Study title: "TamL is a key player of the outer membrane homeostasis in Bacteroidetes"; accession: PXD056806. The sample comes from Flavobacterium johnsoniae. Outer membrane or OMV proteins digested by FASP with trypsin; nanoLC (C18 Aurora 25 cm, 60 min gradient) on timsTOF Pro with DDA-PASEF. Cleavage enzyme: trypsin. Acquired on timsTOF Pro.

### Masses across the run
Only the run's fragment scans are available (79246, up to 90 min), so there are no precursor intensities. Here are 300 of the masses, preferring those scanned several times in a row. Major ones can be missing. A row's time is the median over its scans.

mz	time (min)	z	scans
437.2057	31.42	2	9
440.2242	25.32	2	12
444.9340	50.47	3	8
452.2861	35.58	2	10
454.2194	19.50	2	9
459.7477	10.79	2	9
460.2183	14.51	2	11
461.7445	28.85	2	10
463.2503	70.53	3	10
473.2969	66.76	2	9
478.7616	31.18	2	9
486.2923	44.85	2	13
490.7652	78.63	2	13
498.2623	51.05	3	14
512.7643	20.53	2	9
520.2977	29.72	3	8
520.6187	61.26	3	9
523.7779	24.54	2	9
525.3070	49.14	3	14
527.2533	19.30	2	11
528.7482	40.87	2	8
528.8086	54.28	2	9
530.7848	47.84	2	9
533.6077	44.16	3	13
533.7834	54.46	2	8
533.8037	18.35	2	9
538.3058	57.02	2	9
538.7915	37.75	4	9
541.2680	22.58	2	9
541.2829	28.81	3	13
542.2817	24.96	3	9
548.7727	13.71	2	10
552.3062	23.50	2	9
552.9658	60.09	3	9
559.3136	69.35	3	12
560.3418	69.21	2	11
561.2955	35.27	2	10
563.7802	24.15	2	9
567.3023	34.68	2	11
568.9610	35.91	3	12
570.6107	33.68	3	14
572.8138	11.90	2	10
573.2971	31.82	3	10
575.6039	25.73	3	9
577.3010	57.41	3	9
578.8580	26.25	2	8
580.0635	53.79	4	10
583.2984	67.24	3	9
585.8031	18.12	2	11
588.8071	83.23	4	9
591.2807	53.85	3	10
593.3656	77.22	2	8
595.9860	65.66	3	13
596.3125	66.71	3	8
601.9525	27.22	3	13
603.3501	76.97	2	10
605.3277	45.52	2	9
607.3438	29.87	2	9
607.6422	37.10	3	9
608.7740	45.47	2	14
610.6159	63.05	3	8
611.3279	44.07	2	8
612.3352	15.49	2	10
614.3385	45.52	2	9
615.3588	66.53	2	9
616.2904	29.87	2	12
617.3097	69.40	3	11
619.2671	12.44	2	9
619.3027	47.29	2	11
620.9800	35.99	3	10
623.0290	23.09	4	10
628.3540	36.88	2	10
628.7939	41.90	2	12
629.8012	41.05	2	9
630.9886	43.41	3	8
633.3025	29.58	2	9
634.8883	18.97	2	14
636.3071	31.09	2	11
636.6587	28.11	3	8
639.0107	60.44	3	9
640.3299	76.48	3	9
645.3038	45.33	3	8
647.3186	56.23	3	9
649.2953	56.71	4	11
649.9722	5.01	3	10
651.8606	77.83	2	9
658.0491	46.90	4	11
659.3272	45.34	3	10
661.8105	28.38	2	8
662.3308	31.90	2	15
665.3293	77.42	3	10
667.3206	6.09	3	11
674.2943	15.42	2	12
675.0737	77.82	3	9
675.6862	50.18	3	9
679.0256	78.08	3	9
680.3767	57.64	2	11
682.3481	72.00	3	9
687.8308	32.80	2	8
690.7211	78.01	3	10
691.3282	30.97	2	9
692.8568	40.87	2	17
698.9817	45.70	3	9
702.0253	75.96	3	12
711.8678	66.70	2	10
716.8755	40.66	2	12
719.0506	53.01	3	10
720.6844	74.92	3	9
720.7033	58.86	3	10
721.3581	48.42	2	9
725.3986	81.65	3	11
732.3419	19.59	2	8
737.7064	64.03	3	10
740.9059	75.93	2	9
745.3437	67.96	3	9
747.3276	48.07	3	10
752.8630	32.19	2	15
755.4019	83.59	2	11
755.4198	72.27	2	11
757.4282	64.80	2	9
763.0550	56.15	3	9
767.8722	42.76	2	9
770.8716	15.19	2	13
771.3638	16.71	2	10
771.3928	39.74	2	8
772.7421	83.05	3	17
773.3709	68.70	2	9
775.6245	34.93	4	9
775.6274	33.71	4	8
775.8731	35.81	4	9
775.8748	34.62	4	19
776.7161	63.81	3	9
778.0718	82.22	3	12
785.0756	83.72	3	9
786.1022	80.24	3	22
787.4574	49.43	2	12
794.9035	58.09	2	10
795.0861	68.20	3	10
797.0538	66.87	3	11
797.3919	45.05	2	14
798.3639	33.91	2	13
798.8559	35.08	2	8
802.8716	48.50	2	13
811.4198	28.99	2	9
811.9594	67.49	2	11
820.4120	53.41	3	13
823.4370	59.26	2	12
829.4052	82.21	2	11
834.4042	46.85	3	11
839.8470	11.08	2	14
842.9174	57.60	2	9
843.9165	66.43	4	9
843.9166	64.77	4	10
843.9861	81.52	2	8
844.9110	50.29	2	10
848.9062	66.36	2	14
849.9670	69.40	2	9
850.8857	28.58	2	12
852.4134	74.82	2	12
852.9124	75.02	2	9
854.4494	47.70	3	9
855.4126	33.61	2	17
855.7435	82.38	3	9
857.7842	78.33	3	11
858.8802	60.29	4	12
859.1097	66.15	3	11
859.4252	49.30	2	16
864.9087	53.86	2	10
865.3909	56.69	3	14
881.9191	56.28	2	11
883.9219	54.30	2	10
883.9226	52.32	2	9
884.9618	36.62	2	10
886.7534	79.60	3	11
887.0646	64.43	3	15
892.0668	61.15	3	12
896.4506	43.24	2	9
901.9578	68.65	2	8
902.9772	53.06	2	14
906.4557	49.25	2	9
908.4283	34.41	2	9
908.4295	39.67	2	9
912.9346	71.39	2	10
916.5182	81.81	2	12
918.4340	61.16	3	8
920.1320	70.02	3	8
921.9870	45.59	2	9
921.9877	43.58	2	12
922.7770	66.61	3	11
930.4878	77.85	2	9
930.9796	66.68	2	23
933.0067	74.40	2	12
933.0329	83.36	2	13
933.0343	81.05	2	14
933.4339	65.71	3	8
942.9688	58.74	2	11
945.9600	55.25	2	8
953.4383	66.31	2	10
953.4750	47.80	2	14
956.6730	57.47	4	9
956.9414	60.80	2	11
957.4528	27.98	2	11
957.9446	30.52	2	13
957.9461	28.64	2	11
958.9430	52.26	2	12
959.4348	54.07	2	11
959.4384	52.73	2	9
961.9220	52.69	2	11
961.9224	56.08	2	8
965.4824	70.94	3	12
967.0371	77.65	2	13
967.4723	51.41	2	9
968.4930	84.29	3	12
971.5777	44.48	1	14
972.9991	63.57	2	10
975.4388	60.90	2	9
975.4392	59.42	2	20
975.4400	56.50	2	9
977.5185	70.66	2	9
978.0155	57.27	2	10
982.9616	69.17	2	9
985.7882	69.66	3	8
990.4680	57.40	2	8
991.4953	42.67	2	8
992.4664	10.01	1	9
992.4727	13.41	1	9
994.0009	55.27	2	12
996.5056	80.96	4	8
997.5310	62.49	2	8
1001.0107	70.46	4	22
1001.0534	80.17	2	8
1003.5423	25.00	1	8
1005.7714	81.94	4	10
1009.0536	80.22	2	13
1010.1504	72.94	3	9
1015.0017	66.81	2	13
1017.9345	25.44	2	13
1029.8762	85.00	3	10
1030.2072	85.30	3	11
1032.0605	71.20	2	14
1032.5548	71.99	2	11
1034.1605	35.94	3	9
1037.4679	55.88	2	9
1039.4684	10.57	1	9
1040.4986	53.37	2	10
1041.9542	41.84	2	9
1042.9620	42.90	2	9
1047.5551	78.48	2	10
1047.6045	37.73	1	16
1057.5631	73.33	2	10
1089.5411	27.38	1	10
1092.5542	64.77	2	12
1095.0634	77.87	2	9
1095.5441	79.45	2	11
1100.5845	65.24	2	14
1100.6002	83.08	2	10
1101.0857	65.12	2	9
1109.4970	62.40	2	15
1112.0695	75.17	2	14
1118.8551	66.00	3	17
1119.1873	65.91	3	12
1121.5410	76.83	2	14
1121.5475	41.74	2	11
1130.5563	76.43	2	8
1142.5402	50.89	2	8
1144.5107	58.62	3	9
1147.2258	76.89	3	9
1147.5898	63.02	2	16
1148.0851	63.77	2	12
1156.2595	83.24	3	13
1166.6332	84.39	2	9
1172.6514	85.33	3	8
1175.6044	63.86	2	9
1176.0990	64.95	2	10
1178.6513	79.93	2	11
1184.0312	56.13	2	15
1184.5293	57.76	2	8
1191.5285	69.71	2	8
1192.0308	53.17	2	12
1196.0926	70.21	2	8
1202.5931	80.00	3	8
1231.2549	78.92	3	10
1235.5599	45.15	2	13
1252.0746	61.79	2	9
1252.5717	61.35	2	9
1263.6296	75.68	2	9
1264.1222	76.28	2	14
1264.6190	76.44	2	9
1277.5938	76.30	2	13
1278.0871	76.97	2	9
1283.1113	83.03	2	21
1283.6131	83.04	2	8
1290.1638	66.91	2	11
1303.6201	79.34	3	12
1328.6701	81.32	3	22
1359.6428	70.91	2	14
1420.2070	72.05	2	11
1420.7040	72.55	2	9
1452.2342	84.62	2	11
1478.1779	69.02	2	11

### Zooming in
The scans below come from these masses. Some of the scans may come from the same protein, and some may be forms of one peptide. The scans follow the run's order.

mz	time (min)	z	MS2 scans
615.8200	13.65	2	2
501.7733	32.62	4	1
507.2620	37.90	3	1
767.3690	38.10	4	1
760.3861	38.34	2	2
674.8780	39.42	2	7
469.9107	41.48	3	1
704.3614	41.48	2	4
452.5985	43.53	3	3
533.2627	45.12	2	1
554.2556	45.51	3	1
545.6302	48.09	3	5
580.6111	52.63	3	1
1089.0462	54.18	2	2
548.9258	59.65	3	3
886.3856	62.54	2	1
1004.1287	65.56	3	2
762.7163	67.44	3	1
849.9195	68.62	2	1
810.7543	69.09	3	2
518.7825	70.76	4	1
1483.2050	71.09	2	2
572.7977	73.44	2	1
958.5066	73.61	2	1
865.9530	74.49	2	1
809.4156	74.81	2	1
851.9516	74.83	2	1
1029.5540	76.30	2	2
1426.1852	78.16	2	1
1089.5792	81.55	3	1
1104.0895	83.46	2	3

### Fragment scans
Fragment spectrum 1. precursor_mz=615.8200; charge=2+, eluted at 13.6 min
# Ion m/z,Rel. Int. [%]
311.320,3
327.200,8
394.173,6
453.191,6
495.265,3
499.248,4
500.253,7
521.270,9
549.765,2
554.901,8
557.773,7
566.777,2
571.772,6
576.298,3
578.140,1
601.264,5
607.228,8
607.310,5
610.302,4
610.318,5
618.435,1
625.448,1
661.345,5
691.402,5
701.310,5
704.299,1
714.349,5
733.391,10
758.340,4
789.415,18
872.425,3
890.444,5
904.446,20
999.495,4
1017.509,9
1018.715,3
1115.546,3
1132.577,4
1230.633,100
Interpretation: VNIDGGVDKEGK
Est. probability: 0.90
Ions assigned: y5 576.30; y8 789.42; y9 904.45; y10 1017.51; b3 327.20; b5 499.25; y10-18 999.50; y10-18^2 500.25; y11-17^2 557.77; parent-17^2 607.31; parent 1230.63

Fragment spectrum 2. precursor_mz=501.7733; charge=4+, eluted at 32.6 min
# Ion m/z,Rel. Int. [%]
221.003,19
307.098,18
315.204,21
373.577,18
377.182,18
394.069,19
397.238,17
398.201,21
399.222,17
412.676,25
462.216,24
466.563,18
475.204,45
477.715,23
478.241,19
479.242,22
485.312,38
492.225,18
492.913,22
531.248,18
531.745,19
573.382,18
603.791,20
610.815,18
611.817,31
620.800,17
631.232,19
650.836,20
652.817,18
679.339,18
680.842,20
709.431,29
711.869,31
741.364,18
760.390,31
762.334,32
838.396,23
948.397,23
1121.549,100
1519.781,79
Interpretation: SKVAVPTTVHC[Carbamidomethyl]DHLIQAK
Est. probability: 0.90
Ions assigned: y6 709.43; y9 1121.55; y10^2 610.82; y12^2 711.87; y13 1519.78; y13^2 760.39; b3 315.20; b5 485.31; b13^3 478.24; y11-17^2 652.82; VPTT internal 399.22

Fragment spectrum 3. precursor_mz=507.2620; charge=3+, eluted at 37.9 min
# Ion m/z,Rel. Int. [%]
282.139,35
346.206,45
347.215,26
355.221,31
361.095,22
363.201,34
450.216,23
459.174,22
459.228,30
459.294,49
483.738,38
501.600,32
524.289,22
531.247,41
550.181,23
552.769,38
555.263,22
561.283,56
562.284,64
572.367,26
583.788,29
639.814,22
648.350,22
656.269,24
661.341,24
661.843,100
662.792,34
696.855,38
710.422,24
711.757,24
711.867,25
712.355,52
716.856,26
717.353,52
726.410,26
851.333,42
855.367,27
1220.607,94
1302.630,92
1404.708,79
Interpretation: PTTVHC[Carbamidomethyl]DHLIQAK
Est. probability: 0.99
Ions assigned: y3 346.21; y4 459.29; y5 572.37; y6^2 355.22; y9^2 561.28; y10 1220.61; y11^2 661.34; y12^2 711.87; b9^2 531.25; b11 1302.63; y8-18^2 483.74; y9-17^2 552.77; y12-18 1404.71; HC[Carbamidomethyl]DH internal 550.18

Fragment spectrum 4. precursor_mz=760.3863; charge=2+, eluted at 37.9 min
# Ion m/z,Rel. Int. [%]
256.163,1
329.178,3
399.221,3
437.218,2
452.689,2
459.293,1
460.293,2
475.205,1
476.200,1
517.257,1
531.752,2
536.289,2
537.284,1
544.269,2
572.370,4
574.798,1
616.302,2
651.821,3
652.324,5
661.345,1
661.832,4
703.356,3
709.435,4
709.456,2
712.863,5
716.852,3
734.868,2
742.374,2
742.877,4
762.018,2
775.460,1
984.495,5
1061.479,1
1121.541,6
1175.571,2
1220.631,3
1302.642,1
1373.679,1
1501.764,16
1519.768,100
Same neutral mass as scan 3, in a different charge state and at about the same time. Recurring here: that scan's b11, y4, y5, y10 and y11^2.
Interpretation: PTTVHC[Carbamidomethyl]DHLIQAK
Est. probability: 0.99
Ions assigned: y4 459.29; y5 572.37; y6 709.44; y8 984.50; y9 1121.54; y10 1220.63; y11^2 661.35; b4 399.22; b5 536.29; b9 1061.48; b11 1302.64; b11^2 651.82; b12 1373.68; y3-17 329.18; y11-18^2 652.32; y12-17^2 703.36; parent 1519.77

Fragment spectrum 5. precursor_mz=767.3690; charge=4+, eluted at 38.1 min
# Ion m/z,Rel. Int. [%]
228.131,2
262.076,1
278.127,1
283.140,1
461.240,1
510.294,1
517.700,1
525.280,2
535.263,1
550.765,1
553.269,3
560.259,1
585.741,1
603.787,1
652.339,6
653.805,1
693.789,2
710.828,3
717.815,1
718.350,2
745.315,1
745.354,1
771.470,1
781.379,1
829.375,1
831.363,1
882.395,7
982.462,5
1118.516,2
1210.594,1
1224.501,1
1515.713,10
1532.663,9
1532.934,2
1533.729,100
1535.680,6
Interpretation: no confident match

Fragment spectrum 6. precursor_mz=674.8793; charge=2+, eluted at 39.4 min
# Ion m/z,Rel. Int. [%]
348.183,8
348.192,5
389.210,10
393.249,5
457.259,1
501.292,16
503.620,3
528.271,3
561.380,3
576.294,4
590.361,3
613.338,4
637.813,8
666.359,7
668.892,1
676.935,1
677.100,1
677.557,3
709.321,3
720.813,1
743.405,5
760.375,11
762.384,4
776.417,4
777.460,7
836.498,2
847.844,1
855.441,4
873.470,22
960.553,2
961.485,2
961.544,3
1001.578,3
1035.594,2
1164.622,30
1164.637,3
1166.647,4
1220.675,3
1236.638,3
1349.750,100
Interpretation: AIYKLEEIGQGK
Est. probability: 0.90
Ions assigned: y4 389.21; y7 760.38; y8 873.47; y9 1001.58; y9^2 501.29; y10 1164.62; b3 348.19; b8 960.55; y6-18 613.34; y8-18 855.44; parent-17^2 666.36

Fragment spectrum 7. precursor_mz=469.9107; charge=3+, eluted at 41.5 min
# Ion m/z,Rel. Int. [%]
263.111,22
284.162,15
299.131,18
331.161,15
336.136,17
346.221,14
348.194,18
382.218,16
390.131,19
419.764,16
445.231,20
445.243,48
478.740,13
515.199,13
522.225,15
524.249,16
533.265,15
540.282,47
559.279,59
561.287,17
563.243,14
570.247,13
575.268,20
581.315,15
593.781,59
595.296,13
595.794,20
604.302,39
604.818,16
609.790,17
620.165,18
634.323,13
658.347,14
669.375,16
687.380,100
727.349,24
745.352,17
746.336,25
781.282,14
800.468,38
Interpretation: SLEDYIKNPSNK
Est. probability: 0.99
Ions assigned: y3 348.19; y4 445.24; y5 559.28; y6 687.38; y7 800.47; y10^2 604.30; y3-17 331.16; y6-18 669.38; y10-18^2 595.30; y10-17^2 595.79

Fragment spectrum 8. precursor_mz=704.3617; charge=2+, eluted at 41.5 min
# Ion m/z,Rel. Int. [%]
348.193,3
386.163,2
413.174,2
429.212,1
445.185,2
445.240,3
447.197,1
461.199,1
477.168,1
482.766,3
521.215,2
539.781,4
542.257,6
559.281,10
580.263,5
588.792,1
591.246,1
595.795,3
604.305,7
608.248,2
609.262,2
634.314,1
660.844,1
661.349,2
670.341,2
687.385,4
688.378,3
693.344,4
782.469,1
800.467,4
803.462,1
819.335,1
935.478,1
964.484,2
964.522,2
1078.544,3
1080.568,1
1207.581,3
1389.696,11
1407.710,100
The same neutral mass as scan 7, in a different charge state and at about the same time. Shared peaks include that scan's y3, y4, y5, y6, y7 and y10^2.
Interpretation: SLEDYIKNPSNK
Est. probability: 0.99
Ions assigned: y3 348.19; y4 445.24; y5 559.28; y6 687.39; y7 800.47; y9 1078.54; y9^2 539.78; y10 1207.58; y10^2 604.31; y11^2 660.84; b4 445.19; b5 608.25; y5-17 542.26; y6-17 670.34; y10-17^2 595.80; a5 580.26; parent 1407.71

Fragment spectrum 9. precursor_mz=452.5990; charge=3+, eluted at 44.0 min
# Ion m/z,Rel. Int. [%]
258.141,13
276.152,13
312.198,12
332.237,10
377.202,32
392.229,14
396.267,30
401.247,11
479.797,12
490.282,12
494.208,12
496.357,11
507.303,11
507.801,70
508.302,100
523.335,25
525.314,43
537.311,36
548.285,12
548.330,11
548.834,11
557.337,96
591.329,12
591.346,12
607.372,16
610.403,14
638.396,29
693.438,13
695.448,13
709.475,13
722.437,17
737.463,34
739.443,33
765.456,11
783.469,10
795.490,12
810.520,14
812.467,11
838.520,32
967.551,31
Interpretation: ELVGRPLTLTEK
Est. probability: 0.50
Close rivals: EIVGRPLTLTEK (prob. 0.50)
Mass alone cannot separate the I and L versions.
Ions assigned under the best match: y2 276.15; y3 377.20; y4 490.28; y5 591.33; y7^2 401.25; y9^2 507.80; y10^2 557.34; b7 765.46; y2-18 258.14; y7-18 783.47; y7-18^2 392.23; y10-18^2 548.33; b5-18 537.31; a7 737.46; y10-18^2+i 548.83

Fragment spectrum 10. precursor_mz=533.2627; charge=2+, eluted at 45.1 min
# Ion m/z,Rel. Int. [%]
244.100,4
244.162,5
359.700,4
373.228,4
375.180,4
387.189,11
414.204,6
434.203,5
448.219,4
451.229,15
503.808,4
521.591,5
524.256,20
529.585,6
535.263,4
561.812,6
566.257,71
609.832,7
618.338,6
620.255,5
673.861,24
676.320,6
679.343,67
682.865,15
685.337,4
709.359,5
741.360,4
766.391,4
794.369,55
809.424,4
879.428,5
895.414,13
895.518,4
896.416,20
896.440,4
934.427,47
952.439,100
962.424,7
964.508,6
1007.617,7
Interpretation: IGTDIDFER
Est. probability: 0.99
Ions assigned: y3 451.23; y4 566.26; y5 679.34; y6 794.37; y7 895.41; y8 952.44; b4 387.19; y3-17 434.20; y8-18 934.43; parent-18^2 524.26

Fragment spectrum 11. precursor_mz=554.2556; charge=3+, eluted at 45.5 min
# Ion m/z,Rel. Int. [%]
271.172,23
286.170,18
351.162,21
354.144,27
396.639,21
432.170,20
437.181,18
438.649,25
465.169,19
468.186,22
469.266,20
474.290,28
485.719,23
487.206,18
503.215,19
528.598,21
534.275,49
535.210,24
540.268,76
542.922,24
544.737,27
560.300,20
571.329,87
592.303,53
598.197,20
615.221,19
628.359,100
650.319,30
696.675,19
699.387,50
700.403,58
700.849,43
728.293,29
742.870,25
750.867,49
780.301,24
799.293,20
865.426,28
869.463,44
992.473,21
Interpretation: C[Carbamidomethyl]TTDHISM[Oxidation]AGPWLR
Est. probability: 0.99
Ions assigned: y3 474.29; y4 571.33; y4^2 286.17; y5 628.36; y6 699.39; y10^2 592.30; y13^2 750.87; b5 615.22; b6 728.29; y2-17 271.17; y8-64 869.46; y10-64^2 560.30

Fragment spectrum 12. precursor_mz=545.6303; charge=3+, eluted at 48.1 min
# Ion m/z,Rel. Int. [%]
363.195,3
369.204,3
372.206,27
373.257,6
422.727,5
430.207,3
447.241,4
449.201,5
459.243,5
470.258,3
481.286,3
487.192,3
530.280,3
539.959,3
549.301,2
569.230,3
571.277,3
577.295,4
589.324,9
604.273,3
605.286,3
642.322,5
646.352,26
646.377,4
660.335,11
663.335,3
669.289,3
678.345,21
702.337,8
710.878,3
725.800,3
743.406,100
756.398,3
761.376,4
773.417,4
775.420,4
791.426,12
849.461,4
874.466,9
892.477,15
Interpretation: TKAEFTITPGSEVVR
Est. probability: 0.99
Ions assigned: y3 373.26; y5 589.32; y6 646.35; y7 743.41; y7^2 372.21; y8^2 422.73; b5 577.30; b6 678.35; b7 791.43; b8 892.48; y7-18^2 363.20; y9-18^2 470.26; b6-18 660.34; b7-18 773.42; b8-18 874.47; a5 549.30; parent-17^3 539.96; AEFT internal 449.20

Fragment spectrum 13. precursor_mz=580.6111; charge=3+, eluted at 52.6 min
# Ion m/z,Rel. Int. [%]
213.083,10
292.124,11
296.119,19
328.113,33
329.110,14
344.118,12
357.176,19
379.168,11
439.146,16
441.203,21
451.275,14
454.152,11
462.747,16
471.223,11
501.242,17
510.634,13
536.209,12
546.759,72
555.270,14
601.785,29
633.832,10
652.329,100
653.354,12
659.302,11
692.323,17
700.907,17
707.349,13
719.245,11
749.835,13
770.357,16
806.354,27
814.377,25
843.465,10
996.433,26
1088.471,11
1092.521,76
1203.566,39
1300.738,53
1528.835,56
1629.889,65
Interpretation: IQDYQPDDLPWHGR
Est. probability: 0.90
Ions assigned: y4 555.27; y5 652.33; y9 1092.52; y9^2 546.76; y11^2 692.32; y12^2 749.84; b3 357.18; b9 1088.47; y10-17 1203.57; y10-18^2 601.79; PDD internal 328.11

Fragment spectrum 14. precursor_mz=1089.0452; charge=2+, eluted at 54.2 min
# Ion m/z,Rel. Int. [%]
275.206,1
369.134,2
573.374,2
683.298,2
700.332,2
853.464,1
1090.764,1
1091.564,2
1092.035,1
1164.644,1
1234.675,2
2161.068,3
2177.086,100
Interpretation: GTNAEGAVDQASFDAGIANIKK
Est. probability: 0.60
Close rivals: something unlisted (prob. 0.40)
Ions assigned: y2 275.21; y5 573.37; y12 1234.68; b8 700.33; b8-17 683.30; parent 2177.09

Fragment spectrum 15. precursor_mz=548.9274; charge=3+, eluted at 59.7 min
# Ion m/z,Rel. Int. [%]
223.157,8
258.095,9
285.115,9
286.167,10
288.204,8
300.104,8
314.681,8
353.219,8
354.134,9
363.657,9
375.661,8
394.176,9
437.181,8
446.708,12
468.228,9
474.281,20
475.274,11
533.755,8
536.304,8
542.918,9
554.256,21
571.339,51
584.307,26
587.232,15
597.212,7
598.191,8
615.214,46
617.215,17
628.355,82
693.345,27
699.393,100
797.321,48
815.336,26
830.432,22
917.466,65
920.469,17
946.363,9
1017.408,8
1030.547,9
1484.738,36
Relative to scan 11, the neutral mass is about 15.98 Da lighter. The peaks in common include scan 11's b5, y3, y4, y4^2, y5 and y6. Moved by the same mass, divided by the ion's charge: scan 11's y10^2 to 584.31.
Interpretation: C[Carbamidomethyl]TTDHISMAGPWLR
Est. probability: 0.99
Ions assigned: y2 288.20; y3 474.28; y4 571.34; y4^2 286.17; y5 628.36; y5^2 314.68; y6 699.39; y7 830.43; y8 917.47; y9 1030.55; y10^2 584.31; y13 1484.74; b5 615.21; b7 815.34; b8 946.36; b9 1017.41; b5-18 597.21; b7-18 797.32; parent-18^3 542.92

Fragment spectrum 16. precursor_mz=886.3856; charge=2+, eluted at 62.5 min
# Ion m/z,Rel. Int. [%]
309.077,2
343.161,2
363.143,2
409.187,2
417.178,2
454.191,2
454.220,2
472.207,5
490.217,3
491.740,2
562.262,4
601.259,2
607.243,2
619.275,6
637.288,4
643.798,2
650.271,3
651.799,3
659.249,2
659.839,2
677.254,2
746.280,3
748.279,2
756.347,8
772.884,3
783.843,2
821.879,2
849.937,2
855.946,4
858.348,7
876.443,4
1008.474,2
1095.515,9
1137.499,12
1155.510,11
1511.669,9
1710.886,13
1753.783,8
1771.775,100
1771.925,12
Interpretation: METWESGIFEYHDK
Est. probability: 0.90
Ions assigned: y4 562.26; y8 1008.47; y9 1095.52; y12 1511.67; y12^2 756.35; b5 677.25; b5-18 659.25; b6-18 746.28

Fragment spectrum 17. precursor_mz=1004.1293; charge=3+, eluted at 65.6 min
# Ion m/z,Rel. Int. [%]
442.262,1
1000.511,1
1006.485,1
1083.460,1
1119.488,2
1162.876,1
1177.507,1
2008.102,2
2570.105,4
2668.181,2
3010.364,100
Interpretation: IGATVFANAC[Carbamidomethyl]GPC[Carbamidomethyl]IGMWDRDGAEKEER
Est. probability: 0.60
Close rivals: something unlisted (prob. 0.40)
Ions assigned: y18^2 1083.46; y23 2668.18; b5 442.26; parent 3010.36

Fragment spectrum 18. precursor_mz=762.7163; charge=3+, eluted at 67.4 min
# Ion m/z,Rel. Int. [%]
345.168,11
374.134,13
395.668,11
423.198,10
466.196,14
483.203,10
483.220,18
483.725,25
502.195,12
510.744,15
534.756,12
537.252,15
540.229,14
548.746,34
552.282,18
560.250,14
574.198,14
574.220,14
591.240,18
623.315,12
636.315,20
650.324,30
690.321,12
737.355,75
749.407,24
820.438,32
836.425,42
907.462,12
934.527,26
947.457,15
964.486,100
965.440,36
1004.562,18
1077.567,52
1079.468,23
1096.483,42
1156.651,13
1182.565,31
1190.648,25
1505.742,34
Interpretation: GHLDNISNNMLIGAVNAYNQK
Est. probability: 0.99
Ions assigned: y4 552.28; y5 623.32; y7 836.43; y8 907.46; y9 964.49; y10 1077.57; y11 1190.65; b4 423.20; b6 650.32; b7 737.36; b9 965.44; b9^2 483.22; b10 1096.48; b10^2 548.75; y9-17 947.46; b10-17 1079.47; b10-17^2 540.23
Probably co-isolated: QDFEALAIVSTDSK [z=2] - y5 537.25; b5 591.24; y6 636.32; y7 749.41; y8 820.44; y10 1004.56

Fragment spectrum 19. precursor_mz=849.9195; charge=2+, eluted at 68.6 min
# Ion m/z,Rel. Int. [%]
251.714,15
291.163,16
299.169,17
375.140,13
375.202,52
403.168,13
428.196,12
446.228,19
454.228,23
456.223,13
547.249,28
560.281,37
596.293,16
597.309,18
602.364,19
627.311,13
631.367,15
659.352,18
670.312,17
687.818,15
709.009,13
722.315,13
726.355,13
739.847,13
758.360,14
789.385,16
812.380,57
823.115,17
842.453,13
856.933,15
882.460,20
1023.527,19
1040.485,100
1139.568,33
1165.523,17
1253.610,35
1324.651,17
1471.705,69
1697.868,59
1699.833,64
Interpretation: NIFANVDISEAAYGSK
Est. probability: 0.99
Ions assigned: y3 291.16; y4 454.23; y6 596.29; y8 812.38; y10 1040.49; y11 1139.57; y12 1253.61; y12^2 627.31; y13 1324.65; y14 1471.71; b3 375.20; b5 560.28; b6 659.35

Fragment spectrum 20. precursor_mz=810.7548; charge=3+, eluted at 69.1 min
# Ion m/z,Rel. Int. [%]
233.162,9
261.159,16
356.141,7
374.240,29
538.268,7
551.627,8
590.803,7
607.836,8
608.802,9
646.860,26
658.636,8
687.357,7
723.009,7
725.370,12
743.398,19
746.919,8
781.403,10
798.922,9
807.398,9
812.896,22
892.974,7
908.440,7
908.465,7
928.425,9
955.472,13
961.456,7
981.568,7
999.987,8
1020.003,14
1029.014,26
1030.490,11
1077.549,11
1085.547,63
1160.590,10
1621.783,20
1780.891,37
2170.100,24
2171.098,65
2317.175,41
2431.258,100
Interpretation: IFLFEDAGHSVLTEKPEEIQK
Est. probability: 0.90
Ions assigned: y6 743.40; y10^2 607.84; y16 1780.89; y17^2 955.47; y18^2 1029.01; y19 2170.10; y19^2 1085.55; y20 2317.18; b2 261.16; b3 374.24; b9 1030.49; b11^2 608.80; b16^2 892.97; y6-18 725.37; y18-18^2 1020.00; a2 233.16; PEE internal 356.14

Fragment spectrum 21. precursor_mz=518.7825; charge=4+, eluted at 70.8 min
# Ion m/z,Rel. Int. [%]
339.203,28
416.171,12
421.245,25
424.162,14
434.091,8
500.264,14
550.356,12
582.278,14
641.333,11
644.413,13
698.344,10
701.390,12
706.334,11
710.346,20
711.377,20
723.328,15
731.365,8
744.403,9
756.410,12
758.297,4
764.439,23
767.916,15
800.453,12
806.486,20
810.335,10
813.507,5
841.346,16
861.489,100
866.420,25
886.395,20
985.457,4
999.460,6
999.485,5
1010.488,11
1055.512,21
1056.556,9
Interpretation: ILYNHLWDGVPSQVFKR
Est. probability: 0.90
Ions assigned: y5^2 339.20; y6 764.44; y7 861.49; b5 641.33; b8 1055.51; b12^2 698.34

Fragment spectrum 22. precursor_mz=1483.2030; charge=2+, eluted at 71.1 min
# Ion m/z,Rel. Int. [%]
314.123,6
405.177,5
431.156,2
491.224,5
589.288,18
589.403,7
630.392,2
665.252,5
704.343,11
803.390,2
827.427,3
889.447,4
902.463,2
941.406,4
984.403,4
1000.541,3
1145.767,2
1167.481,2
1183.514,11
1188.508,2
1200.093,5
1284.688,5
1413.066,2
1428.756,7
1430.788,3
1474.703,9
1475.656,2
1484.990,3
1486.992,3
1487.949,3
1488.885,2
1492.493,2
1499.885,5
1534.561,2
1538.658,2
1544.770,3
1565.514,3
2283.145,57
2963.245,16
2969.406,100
Interpretation: GFYAEDPGFQAPAADGSGVQVVVNPTSER
Est. probability: 0.90
Ions assigned: y5 589.29; y9 1000.54; y12 1284.69; y14 1428.76; y23 2283.15; b9 984.40; b11 1183.51; b6-18 665.25; parent-17^2 1474.70

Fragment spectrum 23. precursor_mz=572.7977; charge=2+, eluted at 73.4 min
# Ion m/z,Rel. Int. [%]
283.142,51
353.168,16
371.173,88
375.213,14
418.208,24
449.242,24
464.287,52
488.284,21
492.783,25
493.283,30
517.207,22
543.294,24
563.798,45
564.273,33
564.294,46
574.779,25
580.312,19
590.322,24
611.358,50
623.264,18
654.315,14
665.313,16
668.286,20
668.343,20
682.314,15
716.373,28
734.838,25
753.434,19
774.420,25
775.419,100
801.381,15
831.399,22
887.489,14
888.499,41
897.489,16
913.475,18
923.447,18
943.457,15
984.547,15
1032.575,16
Interpretation: C[Carbamidomethyl]PIYFFIGK
Est. probability: 0.99
Ions assigned: y4 464.29; y5 611.36; y6 774.42; y7 887.49; y8 984.55; y8^2 492.78; b3 371.17; b3-18 353.17; b7-18 923.45; parent-18^2 563.80; parent-17^2 564.27; PIYFF internal 668.34; y8^2+i 493.28

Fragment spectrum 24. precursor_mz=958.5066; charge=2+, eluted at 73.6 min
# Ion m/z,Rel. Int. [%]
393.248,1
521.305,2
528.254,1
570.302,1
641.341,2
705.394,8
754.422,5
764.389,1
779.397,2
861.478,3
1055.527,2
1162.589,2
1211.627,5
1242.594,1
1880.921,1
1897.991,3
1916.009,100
Compared with scan 21, this peptide measures about 156.10 Da lighter. The peaks in common include scan 21's b5 and b8. Moved by the same mass: that scan's y7 to 705.39 (y6 here).
Interpretation: ILYNHLWDGVPSQVFK
Est. probability: 0.90
Ions assigned: y3 393.25; y4 521.31; y6 705.39; y8 861.48; y10 1162.59; b5 641.34; b6 754.42; b8 1055.53; b10 1211.63; parent 1916.01; LYNH internal 528.25

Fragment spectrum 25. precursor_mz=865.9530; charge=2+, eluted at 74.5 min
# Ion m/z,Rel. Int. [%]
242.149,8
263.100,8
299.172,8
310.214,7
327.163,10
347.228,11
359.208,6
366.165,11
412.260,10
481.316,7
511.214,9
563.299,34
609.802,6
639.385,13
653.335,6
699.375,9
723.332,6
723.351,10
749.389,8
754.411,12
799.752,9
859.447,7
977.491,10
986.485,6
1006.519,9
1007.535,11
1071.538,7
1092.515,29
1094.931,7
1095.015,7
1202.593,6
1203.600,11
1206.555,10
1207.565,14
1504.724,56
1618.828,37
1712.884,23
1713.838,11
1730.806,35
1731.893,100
Interpretation: LLQGLNDIDWSESIK
Est. probability: 0.99
Ions assigned: y3 347.23; y5 563.30; y6 749.39; y8 977.49; y9 1092.52; y10 1206.56; y13 1504.72; b4 412.26; b6 639.39; b7 754.41; LQG internal 299.17; y10+i 1207.57

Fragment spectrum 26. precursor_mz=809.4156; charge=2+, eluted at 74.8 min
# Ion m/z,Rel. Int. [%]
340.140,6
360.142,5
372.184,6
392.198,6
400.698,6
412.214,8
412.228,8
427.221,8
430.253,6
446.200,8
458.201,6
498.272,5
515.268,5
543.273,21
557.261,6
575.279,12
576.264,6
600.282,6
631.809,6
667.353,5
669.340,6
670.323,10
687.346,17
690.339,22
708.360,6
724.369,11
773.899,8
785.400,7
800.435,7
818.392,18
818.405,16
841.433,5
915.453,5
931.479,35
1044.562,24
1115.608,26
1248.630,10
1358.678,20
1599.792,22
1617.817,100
Interpretation: ATAQMALLQFMHAGK
Est. probability: 0.99
Ions assigned: y4 412.23; y5 543.27; y6 690.34; y7 818.39; y8 931.48; y9 1044.56; y10 1115.61; y14^2 773.90; b4 372.18; b7 687.35; b8 800.44; b7-18 669.34; b7-17 670.32; parent 1617.82; MHA internal 340.14

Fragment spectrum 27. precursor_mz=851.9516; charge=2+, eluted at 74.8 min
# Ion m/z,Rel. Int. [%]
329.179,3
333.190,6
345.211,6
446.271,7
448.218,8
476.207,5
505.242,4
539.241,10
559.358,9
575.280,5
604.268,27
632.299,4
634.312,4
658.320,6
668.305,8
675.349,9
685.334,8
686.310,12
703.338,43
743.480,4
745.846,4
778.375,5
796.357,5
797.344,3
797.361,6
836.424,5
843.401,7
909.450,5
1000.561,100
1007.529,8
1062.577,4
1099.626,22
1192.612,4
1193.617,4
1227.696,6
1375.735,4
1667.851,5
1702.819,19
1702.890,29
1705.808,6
Interpretation: AAGEFQVPC[Carbamidomethyl]ALIIGTR
Est. probability: 0.90
Ions assigned: y3 333.19; y4 446.27; y5 559.36; y7 743.48; y9 1000.56; y10 1099.63; y11 1227.70; b5 476.21; b6 604.27; b7 703.34; b7-18 685.33; b7-17 686.31; a5 448.22; a7 675.35; parent 1702.89

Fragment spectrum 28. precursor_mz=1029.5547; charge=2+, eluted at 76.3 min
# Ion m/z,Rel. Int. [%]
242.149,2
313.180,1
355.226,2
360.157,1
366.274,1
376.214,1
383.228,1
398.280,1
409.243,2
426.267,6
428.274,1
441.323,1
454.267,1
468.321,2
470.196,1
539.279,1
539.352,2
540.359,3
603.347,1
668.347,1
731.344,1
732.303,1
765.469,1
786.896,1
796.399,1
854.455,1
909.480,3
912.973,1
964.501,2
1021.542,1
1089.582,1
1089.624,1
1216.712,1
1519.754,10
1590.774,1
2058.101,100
Interpretation: LQLLAPFDAWDGKNITGAK
Est. probability: 0.90
Ions assigned: y4 376.21; y6 603.35; y10 1089.58; y14 1519.75; y15 1590.77; b2 242.15; b4 468.32; b5 539.35; y15-18^2 786.90; y18-17^2 964.50; b7-18 765.47; parent 2058.10

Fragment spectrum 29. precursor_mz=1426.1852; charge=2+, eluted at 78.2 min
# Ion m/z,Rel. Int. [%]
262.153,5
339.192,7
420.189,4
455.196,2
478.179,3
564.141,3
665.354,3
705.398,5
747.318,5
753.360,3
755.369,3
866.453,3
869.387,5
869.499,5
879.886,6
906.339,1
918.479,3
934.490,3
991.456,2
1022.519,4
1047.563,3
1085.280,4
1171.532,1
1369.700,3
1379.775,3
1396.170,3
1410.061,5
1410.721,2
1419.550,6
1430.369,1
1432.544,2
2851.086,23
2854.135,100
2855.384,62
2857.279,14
Interpretation: NNWPLQIQVGLIGSC[Carbamidomethyl]TNSSYEDISR
Est. probability: 0.90
Ions assigned: y2 262.15; y7 869.39; y10 1171.53; y16^2 879.89; b6 753.36; b7 866.45

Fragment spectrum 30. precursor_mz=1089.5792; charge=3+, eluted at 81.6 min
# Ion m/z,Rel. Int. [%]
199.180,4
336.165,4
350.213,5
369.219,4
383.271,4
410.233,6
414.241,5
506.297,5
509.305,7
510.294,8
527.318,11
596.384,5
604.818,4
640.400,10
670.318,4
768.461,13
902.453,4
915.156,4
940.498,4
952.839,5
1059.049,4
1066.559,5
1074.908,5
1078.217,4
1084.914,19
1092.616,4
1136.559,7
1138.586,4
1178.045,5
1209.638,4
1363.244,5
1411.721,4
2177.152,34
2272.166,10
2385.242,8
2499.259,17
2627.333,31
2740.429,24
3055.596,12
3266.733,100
Interpretation: VINSLLQNIDSFSSSNILIAATNHPELLDK
Est. probability: 0.90
Ions assigned: y9 1066.56; y11^2 604.82; y21 2272.17; y21^2 1136.56; y22 2385.24; y23 2499.26; y24 2627.33; y25 2740.43; b4 414.24; b5 527.32; b6 640.40; b7 768.46; b5-18 509.31; b5-17 510.29; b10-18 1092.62; parent 3266.73

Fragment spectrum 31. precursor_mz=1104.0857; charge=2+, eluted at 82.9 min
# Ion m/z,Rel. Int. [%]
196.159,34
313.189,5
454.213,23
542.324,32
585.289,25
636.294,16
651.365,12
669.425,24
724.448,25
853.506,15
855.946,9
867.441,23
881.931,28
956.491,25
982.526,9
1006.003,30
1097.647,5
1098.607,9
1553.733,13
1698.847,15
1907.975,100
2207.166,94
Interpretation: SLVPITLELMENDTYELVK
Est. probability: 0.90
Ions assigned: y5 651.37; y7 867.44; y16 1907.98; b7 724.45; b8 853.51; b10 1097.65

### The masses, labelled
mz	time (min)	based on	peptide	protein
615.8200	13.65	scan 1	VNIDGGVDKEGK	leuS
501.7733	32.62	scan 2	SKVAVPTTVHC[Carbamidomethyl]DHLIQAK	Aconitate hydratase A (A5FII8)
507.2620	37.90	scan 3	PTTVHC[Carbamidomethyl]DHLIQAK	Aconitate hydratase A (A5FII8)
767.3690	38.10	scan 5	no label	-
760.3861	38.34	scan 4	PTTVHC[Carbamidomethyl]DHLIQAK	Aconitate hydratase A (A5FII8)
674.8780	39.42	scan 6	AIYKLEEIGQGK	leuS
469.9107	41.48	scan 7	SLEDYIKNPSNK	TPR repeat-containing protein (A5FMN9)
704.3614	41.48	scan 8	SLEDYIKNPSNK	TPR repeat-containing protein (A5FMN9)
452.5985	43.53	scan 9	ELVGRPLTLTEK (I or L uncertain)	Aconitate hydratase A (A5FII8)
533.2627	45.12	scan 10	IGTDIDFER	Uncharacterized protein (A0A1M5QMV8)
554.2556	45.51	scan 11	C[Carbamidomethyl]TTDHISM[Oxidation]AGPWLR	Aconitate hydratase A (A5FII8)
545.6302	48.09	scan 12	TKAEFTITPGSEVVR	Aconitate hydratase A (A5FII8)
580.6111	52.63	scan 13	IQDYQPDDLPWHGR	Uncharacterized protein (A0A1M5QMV8)
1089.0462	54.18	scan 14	GTNAEGAVDQASFDAGIANIKK (uncertain)	TPR repeat-containing protein (A5FMN9), if the peptide is right
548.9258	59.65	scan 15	C[Carbamidomethyl]TTDHISMAGPWLR	Aconitate hydratase A (A5FII8)
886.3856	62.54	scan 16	METWESGIFEYHDK	2,3,4,5-tetrahydropyridine-2-carboxylate N-succinyltransferase (A0A1M5P7Z2)
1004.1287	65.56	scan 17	IGATVFANAC[Carbamidomethyl]GPC[Carbamidomethyl]IGMWDRDGAEKEER (uncertain)	Aconitate hydratase A (A5FII8), if the peptide is right
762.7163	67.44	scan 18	GHLDNISNNMLIGAVNAYNQK	Aconitate hydratase A (A5FII8)
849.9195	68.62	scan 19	NIFANVDISEAAYGSK	leuS
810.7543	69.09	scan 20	IFLFEDAGHSVLTEKPEEIQK	Alpha/beta hydrolase fold protein (A5FB12)
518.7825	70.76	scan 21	ILYNHLWDGVPSQVFKR	Aconitate hydratase A (A5FII8)
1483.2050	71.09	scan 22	GFYAEDPGFQAPAADGSGVQVVVNPTSER	Aconitate hydratase A (A5FII8)
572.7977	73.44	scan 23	C[Carbamidomethyl]PIYFFIGK	Alpha/beta hydrolase fold protein (A5FB12)
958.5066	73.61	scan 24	ILYNHLWDGVPSQVFK	Aconitate hydratase A (A5FII8)
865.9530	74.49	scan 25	LLQGLNDIDWSESIK	leuS
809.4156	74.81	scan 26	ATAQMALLQFMHAGK	Aconitate hydratase A (A5FII8)
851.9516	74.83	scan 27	AAGEFQVPC[Carbamidomethyl]ALIIGTR	2,3,4,5-tetrahydropyridine-2-carboxylate N-succinyltransferase (A0A1M5P7Z2)
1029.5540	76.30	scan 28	LQLLAPFDAWDGKNITGAK	Aconitate hydratase A (A5FII8)
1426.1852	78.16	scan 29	NNWPLQIQVGLIGSC[Carbamidomethyl]TNSSYEDISR	Aconitate hydratase A (A5FII8)
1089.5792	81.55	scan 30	VINSLLQNIDSFSSSNILIAATNHPELLDK	AAA ATPase, central domain protein (A5FFF0)
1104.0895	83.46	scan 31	SLVPITLELMENDTYELVK	Alpha/beta hydrolase fold protein (A5FB12)

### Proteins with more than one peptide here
- Scans 1, 6, 19 and 25: 4 peptides of Leucine--tRNA ligase (leuS, A5FMG2). These scans cover residues 102-113, 270-284, 432-447 and 470-481 of its 954 residues.
- Scans 2, 3, 4, 9, 11, 12, 15, 18, 21, 22, 24, 26, 28 and 29: 12 peptides of Aconitate hydratase A (Fjoh_1952, A5FII8). These scans cover residues 35-63, 80-112, 356-380, 395-409, 521-568, 577-590 and 593-613 of its 765 residues. Scan 17 may belong here too.
- Scans 10 and 13: 2 peptides of Uncharacterized protein (SAMN05444388_10780, A0A1M5QMV8). These scans cover residues 41-54 and 80-88 of its 304 residues.
- Scans 16 and 27: 2 peptides of 2,3,4,5-tetrahydropyridine-2-carboxylate N-succinyltransferase (SAMN05444388_105269, A0A1M5P7Z2). These scans cover residues 68-81 and 235-250 of its 271 residues.
- Scans 20, 23 and 31: 3 peptides of Alpha/beta hydrolase fold protein (Fjoh_4606, A5FB12). These scans cover residues 95-113, 254-262 and 286-306 of its 316 residues.